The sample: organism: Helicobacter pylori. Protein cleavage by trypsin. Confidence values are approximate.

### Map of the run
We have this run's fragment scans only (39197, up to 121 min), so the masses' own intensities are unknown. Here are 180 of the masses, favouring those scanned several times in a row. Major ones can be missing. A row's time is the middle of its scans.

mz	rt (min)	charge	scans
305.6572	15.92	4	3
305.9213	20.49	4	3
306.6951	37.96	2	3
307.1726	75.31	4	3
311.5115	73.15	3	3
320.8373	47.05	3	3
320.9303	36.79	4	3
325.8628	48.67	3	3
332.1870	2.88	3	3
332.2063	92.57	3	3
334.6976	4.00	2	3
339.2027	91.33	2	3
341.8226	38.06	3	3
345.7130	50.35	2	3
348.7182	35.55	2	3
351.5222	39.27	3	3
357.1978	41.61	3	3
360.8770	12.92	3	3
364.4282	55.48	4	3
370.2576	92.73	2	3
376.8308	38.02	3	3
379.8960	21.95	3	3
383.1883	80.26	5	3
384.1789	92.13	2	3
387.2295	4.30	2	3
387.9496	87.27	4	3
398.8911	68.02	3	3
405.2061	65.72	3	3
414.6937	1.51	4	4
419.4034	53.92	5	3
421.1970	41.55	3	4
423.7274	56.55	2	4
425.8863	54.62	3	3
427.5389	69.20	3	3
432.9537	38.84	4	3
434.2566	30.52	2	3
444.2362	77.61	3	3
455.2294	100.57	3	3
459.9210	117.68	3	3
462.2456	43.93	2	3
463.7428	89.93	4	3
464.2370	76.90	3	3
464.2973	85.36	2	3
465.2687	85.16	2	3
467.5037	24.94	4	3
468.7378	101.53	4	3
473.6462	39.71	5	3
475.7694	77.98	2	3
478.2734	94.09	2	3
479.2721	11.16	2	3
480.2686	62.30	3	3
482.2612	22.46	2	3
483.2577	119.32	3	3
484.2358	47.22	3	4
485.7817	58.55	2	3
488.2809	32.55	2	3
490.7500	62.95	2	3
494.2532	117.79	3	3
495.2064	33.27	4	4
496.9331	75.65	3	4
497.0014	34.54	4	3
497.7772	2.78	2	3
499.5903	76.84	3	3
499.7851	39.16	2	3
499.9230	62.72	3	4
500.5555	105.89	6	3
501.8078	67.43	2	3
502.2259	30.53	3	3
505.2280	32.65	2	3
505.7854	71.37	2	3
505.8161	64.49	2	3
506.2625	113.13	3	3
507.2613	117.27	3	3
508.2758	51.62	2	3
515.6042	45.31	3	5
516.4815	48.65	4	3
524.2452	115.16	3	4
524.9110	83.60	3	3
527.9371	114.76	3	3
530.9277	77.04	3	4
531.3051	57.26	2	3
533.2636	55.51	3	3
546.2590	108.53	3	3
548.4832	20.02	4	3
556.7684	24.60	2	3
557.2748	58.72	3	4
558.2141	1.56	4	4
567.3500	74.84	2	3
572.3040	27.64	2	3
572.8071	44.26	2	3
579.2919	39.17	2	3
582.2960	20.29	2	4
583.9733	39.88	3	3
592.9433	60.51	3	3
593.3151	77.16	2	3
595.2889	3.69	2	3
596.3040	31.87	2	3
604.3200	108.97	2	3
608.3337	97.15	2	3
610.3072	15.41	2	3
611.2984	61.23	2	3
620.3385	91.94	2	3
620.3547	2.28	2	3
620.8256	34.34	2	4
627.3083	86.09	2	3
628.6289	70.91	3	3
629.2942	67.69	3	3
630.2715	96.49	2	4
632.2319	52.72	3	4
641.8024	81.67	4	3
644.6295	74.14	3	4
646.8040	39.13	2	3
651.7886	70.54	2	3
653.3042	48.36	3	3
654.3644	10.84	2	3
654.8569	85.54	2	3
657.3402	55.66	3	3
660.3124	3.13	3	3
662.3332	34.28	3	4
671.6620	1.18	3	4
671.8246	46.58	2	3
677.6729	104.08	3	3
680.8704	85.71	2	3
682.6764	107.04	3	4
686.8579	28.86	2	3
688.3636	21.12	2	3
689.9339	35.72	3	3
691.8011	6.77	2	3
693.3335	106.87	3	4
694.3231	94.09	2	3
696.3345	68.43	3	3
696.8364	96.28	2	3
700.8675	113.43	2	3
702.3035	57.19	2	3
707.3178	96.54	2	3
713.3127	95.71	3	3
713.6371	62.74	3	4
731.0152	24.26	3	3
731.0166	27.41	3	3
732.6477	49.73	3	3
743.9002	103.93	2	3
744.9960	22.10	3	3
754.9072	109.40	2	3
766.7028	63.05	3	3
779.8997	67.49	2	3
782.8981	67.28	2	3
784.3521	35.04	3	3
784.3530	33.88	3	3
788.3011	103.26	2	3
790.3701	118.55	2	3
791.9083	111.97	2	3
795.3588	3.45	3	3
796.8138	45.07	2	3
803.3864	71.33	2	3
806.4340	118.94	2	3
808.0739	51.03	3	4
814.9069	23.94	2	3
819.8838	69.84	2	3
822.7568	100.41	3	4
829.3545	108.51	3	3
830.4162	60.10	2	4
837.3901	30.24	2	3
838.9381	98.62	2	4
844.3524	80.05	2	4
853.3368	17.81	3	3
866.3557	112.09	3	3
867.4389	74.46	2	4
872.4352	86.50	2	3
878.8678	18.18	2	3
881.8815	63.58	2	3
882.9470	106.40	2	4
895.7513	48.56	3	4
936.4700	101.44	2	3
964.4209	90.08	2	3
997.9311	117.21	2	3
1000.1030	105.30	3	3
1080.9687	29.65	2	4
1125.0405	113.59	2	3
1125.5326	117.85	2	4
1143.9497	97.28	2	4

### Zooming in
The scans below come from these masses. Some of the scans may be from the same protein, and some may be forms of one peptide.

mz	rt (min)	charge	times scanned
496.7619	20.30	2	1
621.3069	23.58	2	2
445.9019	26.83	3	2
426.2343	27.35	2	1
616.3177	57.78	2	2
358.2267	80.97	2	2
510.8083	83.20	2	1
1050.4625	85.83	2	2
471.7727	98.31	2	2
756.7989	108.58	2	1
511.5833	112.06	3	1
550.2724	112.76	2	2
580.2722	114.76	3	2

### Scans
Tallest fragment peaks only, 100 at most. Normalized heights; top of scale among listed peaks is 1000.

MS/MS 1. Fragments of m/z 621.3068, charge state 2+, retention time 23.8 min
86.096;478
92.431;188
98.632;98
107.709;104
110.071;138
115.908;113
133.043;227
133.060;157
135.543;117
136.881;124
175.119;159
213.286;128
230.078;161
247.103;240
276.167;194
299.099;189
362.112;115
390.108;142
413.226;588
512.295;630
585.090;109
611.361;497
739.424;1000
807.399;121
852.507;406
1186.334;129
Best candidate: GGDC(cam)IQVVHTR (confidence 0.99)
Assignments:
739.424: y6
512.295: y4
413.226: y3
611.361: y5
86.096: imm L/I
852.507: y7
133.043: imm C(cam)
276.167: y2
230.078: b3
175.119: y1
390.108: b4
110.071: imm H
362.112: a4

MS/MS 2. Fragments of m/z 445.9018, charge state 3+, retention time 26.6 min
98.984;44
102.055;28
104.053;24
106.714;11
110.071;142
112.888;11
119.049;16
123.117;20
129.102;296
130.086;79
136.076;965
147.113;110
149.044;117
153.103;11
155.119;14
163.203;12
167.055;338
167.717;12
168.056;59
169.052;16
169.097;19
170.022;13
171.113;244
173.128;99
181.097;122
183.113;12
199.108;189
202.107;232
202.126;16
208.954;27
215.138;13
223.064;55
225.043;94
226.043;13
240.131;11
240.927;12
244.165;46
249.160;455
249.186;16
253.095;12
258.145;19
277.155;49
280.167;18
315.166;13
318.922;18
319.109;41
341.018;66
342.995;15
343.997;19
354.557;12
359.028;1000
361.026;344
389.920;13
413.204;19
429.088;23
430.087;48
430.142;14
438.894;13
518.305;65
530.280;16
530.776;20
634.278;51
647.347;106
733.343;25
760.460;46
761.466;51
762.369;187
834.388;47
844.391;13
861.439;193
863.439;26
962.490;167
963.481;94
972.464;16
Best candidate: IYPTVDENTRK (confidence 0.99)
Assignments:
136.076: imm Y
249.160: a2
129.102: y1-H2O
861.439: y7
762.369: y6
962.490: y8
147.113: y1
647.347: y5
130.086: y1-NH3
518.305: y4
277.155: b2
102.055: imm E
413.204: internal-PTVD
530.280: y9^2+

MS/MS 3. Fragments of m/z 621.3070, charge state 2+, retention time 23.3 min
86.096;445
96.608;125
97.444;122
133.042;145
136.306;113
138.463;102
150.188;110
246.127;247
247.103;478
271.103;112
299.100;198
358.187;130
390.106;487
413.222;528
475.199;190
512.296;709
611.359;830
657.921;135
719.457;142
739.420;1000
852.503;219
The same precursor as scan 1. The peaks in common include that scan's b4, y3, y4, y5, y6 and y7.
Best candidate: GGDC(cam)IQVVHTR (confidence 0.99)
Assignments:
739.420: y6
611.359: y5
512.296: y4
413.222: y3
390.106: b4
86.096: imm L/I
852.503: y7
133.042: imm C(cam)

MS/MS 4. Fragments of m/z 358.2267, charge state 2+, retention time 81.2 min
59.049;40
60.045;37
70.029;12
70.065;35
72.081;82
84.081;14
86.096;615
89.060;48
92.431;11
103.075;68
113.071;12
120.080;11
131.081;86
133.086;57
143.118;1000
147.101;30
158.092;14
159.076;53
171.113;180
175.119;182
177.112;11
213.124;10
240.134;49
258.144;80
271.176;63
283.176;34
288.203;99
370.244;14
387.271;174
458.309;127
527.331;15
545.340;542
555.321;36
Best candidate: GLSAVLR (confidence 0.99)
Assignments:
143.118: a2
86.096: imm L/I
545.340: y5
175.119: y1
171.113: b2
387.271: y3
458.309: y4
288.203: y2
131.081: internal-SA-CO
72.081: imm V
258.144: b3
271.176: y2-NH3
159.076: internal-SA
240.134: b3-H2O
60.045: imm S
527.331: y5-H2O
158.092: y1-NH3
370.244: y3-NH3

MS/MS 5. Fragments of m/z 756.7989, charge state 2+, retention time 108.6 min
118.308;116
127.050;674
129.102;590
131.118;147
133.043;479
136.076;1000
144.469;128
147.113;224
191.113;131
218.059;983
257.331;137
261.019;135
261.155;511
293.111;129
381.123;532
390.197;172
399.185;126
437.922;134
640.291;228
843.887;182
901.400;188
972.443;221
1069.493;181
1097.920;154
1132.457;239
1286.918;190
Best candidate: C(cam)GYC(cam)AFNSYENK (confidence 0.99)
Assignments:
136.076: imm Y
218.059: b2
129.102: y1-H2O
381.123: b3
261.155: y2
133.043: a1
1132.457: y9
640.291: y5
147.113: y1
972.443: y8
901.400: y7
390.197: y3
293.111: internal-YE

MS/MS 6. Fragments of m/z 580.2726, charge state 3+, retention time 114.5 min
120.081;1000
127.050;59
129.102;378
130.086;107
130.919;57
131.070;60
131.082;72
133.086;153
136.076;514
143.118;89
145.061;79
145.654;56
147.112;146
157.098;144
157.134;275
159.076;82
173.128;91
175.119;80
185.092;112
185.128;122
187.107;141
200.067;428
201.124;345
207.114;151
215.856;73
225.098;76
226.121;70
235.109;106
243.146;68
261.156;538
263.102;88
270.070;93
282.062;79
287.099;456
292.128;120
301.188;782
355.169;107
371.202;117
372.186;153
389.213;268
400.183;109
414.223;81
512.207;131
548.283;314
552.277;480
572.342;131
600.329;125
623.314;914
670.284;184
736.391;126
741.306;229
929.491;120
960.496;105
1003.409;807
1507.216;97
Best candidate: ASTDHGTAFDIAYQNK (confidence 0.99)
Assignments:
120.081: imm F
623.314: y5
1003.409: b10
261.156: y2
136.076: imm Y
552.277: y4
129.102: y1-H2O
157.134: internal-IA-CO
389.213: y3
741.306: b8
670.284: b7
372.186: y3-NH3
207.114: internal-AY-CO
147.112: y1
512.207: b5
736.391: y6
185.128: internal-IA
292.128: internal-YQ
371.202: y3-H2O
130.086: y1-NH3
235.109: internal-AY
263.102: internal-FD
159.076: b2
131.082: y2^2+
243.146: y2-H2O

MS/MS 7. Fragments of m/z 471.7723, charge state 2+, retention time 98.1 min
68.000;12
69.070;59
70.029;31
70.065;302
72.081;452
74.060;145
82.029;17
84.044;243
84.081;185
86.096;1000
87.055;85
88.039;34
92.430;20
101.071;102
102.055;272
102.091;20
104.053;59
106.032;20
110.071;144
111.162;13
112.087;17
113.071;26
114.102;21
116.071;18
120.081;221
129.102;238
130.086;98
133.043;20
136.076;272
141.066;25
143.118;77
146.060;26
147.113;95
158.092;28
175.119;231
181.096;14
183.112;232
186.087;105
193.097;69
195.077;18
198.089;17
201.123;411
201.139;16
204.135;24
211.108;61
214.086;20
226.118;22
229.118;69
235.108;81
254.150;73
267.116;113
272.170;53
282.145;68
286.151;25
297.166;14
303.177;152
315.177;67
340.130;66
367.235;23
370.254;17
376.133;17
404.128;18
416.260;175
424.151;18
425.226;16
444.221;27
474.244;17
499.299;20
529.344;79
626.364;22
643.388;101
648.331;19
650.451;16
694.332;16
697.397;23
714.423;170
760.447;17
Best candidate: EVANLLQR (confidence 0.99)
Assignments:
86.096: imm L/I
72.081: imm V
201.123: a2
102.055: a1
84.044: imm E-H2O
175.119: y1
416.260: y3
714.423: y6
303.177: y2
186.087: internal-AN
101.071: imm Q
643.388: y5
87.055: imm N
529.344: y4
229.118: b2
282.145: b3-H2O
211.108: b2-H2O
158.092: y1-NH3
286.151: y2-NH3
697.397: y6-NH3
626.364: y5-NH3
112.087: imm R-NH3

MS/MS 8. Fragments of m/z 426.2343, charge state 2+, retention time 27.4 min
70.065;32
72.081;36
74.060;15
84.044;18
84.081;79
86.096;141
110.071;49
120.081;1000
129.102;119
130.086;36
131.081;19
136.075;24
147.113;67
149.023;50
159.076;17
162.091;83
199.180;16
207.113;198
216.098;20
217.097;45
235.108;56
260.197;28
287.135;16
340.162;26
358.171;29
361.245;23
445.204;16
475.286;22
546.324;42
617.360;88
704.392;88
Best candidate: FSAANTIK (confidence 0.99)
Assignments:
120.081: imm F
207.113: a2
86.096: imm L/I
129.102: y1-H2O
704.392: y7
617.360: y6
84.081: imm K-NH3
147.113: y1
235.108: b2
217.097: b2-H2O
546.324: y5
130.086: y1-NH3
358.171: internal-AANT
260.197: y2
361.245: y3
475.286: y4
216.098: internal-NT
131.081: internal-SA-CO
159.076: internal-SA
287.135: internal-ANT
74.060: imm T

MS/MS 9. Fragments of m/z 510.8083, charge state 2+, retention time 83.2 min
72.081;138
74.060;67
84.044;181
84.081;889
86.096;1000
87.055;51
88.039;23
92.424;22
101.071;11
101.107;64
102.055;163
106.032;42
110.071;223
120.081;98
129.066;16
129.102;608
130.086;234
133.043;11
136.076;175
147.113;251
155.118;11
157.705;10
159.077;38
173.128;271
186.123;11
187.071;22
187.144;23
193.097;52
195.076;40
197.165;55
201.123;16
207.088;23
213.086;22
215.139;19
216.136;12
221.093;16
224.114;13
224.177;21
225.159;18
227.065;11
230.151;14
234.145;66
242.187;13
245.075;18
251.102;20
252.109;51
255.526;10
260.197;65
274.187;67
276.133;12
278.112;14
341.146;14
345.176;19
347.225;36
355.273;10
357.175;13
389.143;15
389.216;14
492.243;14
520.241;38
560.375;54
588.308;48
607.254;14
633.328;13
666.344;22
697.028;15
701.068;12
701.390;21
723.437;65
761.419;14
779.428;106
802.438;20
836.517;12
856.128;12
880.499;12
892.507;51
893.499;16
Best candidate: KLIENYIK (confidence 0.65)
Assignments:
86.096: imm L/I
84.081: imm K-NH3
129.102: y1-H2O
147.113: y1
130.086: y1-NH3
84.044: imm E-H2O
136.076: imm Y
102.055: imm E
779.428: y6
234.145: b4-NH3^2+
260.197: y2
101.107: a1
892.507: y7
87.055: imm N
520.241: internal-IENY
666.344: y5
224.177: b2-H2O
225.159: b2-NH3
761.419: b6
357.175: internal-IEN
242.187: b2
355.273: b3

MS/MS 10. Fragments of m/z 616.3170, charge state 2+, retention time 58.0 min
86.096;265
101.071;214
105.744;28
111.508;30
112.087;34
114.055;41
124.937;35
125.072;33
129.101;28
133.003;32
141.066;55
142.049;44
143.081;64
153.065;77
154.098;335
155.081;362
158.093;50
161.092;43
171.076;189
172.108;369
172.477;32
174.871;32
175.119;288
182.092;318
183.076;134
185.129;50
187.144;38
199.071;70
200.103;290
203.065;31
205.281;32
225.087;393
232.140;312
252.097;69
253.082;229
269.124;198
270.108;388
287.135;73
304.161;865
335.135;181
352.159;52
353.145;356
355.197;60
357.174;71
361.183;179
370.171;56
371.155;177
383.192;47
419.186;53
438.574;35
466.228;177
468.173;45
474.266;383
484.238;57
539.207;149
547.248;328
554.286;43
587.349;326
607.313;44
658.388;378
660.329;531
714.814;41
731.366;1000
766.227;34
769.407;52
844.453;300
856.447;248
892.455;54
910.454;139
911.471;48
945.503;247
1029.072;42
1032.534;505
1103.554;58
Best candidate: QASTLALQDER (confidence 0.99)
Assignments:
731.366: y6
304.161: y2
660.329: y5
1032.534: y9
270.108: b3-NH3
172.108: a2
547.248: y4
182.092: b2-H2O
844.453: y7
200.103: b2
175.119: y1
86.096: imm L/I
945.503: y8
101.071: a1
269.124: b3-H2O
371.155: b4-NH3
910.454: b9-H2O
183.076: b2-NH3
287.135: b3
357.174: internal-LQD
484.238: b5-NH3
370.171: b4-H2O
419.186: y3
185.129: internal-LA
158.093: y1-NH3
607.313: p-H2O^2+
554.286: b6-H2O
112.087: imm R-NH3

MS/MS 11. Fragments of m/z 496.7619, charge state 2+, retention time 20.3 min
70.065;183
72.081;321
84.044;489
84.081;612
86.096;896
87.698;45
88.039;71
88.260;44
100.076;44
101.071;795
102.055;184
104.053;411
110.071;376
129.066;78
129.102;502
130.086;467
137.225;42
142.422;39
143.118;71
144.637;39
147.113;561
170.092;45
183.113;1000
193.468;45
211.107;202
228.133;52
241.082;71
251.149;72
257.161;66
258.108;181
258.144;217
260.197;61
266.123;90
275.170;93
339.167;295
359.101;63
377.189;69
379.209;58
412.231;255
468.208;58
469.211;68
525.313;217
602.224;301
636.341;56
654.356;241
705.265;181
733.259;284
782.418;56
Best candidate: (pyro)-QVQELHQK (confidence 0.99)
Assignments:
183.113: a2
86.096: imm L/I
101.071: imm Q
84.081: imm K-NH3
147.113: y1
129.102: y1-H2O
84.044: a1
130.086: y1-NH3
110.071: imm H
72.081: imm V
339.167: b3
412.231: y3
654.356: y5
525.313: y4
258.144: y2-NH3
211.107: b2
102.055: imm E
258.108: internal-QE
275.170: y2
266.123: internal-HQ
251.149: internal-LH
257.161: y2-H2O
379.209: internal-LHQ
468.208: b4
782.418: y6
636.341: y5-H2O
228.133: internal-VQ

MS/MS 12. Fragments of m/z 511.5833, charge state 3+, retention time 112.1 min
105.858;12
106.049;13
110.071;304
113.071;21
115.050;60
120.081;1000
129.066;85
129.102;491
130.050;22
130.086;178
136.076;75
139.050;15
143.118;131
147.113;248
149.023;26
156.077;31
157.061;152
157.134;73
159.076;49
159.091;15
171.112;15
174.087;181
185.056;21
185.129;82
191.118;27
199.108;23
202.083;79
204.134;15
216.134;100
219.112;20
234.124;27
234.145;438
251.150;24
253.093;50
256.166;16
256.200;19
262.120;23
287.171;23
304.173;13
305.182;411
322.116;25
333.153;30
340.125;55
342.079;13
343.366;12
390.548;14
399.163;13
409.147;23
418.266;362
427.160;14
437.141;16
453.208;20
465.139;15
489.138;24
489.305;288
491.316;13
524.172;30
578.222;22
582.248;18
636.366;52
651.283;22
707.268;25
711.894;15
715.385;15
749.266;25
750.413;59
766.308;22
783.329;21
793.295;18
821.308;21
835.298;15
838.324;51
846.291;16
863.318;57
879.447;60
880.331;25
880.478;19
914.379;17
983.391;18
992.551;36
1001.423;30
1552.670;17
Best candidate: NSSDHLENFAIASK (confidence 0.99)
Assignments:
120.081: imm F
129.102: y1-H2O
234.145: y2
305.182: y3
418.266: y4
110.071: imm H
489.305: y5
147.113: y1
174.087: a2
130.086: y1-NH3
216.134: y2-H2O
185.129: internal-AI
202.083: b2
157.134: internal-AI-CO
879.447: y8
750.413: y7
340.125: internal-SDH
636.366: y6
253.093: internal-DH
159.076: internal-AS
992.551: y9
524.172: b5-NH3
333.153: internal-NFA
191.118: internal-FA-CO
234.124: internal-NF-CO
322.116: internal-SDH-H2O
880.331: b8-NH3
251.150: internal-HL
287.171: y3-H2O
262.120: internal-NF
766.308: b7-NH3
783.329: b7
185.056: b2-NH3
219.112: internal-FA
453.208: internal-SDHL
256.166: internal-AIA
427.160: internal-SSDH

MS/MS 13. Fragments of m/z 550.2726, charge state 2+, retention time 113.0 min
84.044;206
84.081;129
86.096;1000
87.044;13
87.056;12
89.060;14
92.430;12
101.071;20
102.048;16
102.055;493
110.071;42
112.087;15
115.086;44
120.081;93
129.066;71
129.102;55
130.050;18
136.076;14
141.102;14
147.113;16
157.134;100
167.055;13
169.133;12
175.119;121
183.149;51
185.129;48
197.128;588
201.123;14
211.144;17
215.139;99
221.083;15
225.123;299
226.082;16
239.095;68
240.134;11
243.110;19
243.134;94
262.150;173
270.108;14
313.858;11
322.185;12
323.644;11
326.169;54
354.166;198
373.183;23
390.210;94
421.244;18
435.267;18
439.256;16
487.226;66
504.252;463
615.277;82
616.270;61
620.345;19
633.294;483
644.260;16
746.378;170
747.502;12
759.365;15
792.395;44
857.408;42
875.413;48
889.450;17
Best candidate: (pyro)-QIELENQSR (confidence 0.99)
Assignments:
86.096: imm L/I
197.128: a2
102.055: imm E
633.294: y5
504.252: y4
225.123: b2
84.044: a1
354.166: b3
262.150: y2
746.378: y6
175.119: y1
215.139: internal-IE-CO
390.210: y3
243.134: internal-IE
487.226: y4-NH3
616.270: y5-NH3
326.169: a3
875.413: y7
857.408: y7-H2O
373.183: y3-NH3
101.071: imm Q
243.110: internal-NQ
112.087: imm R-NH3
87.056: imm N

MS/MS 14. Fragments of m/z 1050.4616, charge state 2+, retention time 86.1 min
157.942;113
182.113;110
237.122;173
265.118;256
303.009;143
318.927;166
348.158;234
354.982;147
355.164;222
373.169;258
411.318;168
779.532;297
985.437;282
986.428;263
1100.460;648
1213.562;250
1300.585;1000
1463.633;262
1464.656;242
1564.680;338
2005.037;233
Best candidate: VGDTYTYSIDGDSNQHEAK (confidence 0.90)
Assignments:
1300.585: y12
1100.460: y10
1564.680: y14
985.437: y9
1463.633: y13
373.169: b4
265.118: internal-TY
1213.562: y11
355.164: b4-H2O
237.122: internal-TY-CO

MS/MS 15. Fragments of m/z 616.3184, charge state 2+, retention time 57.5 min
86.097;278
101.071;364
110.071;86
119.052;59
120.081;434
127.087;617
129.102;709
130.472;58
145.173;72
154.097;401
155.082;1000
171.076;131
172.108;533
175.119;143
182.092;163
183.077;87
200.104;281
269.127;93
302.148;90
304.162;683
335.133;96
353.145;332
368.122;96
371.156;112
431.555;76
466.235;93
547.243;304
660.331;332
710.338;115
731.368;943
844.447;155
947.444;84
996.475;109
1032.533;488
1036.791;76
The same precursor as scan 10. Recurring here: that scan's b2, y1, y2, y4, y5, y6, y7 and y9.
Best candidate: QASTLALQDER (confidence 0.99)
Assignments:
731.368: y6
304.162: y2
172.108: a2
1032.533: y9
101.071: a1
660.331: y5
547.243: y4
200.104: b2
86.097: imm L/I
182.092: b2-H2O
844.447: y7
175.119: y1
371.156: b4-NH3
269.127: b3-H2O
183.077: b2-NH3

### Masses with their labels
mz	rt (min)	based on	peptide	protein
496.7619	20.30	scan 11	(pyro)-QVQELHQK	DUF2130 domain-containing protein (A0A7K1P1I7)
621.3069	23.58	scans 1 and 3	GGDC(cam)IQVVHTR	DUF2130 domain-containing protein (A0A7K1P1I7)
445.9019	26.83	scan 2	IYPTVDENTRK	hefB
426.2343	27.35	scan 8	FSAANTIK	accA
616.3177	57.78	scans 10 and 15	QASTLALQDER	a variant or close relative of DUF2130 domain-containing protein (A0A7K1P1I7)
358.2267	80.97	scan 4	GLSAVLR	DUF2130 domain-containing protein (A0A7K1P1I7)
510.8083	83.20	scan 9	KLIENYIK (uncertain)	Heme chaperone HemW (A0A518YDU6), if the peptide is right
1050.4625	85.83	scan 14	VGDTYTYSIDGDSNQHEAK	hefB
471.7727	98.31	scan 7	EVANLLQR	hemB
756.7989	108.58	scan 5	C(cam)GYC(cam)AFNSYENK	Heme chaperone HemW (A0A518YDU6)
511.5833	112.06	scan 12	NSSDHLENFAIASK	RNA polymerase factor sigma-54 (A0ABD7CC26)
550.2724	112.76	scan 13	(pyro)-QIELENQSR	DUF2130 domain-containing protein (A0A7K1P1I7)
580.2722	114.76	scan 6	ASTDHGTAFDIAYQNK	pdxA

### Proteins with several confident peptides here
- Scans 1, 3, 4, 10, 11, 13 and 15: 5 peptides of DUF2130 domain-containing protein (F7218_06250, A0A7K1P1I7) or of its close relatives.
- Scans 2 and 14: 2 peptides of Putative membrane fusion protein (hefB, O68961). These scans cover residues 185-203 and 207-217 of its 241 residues.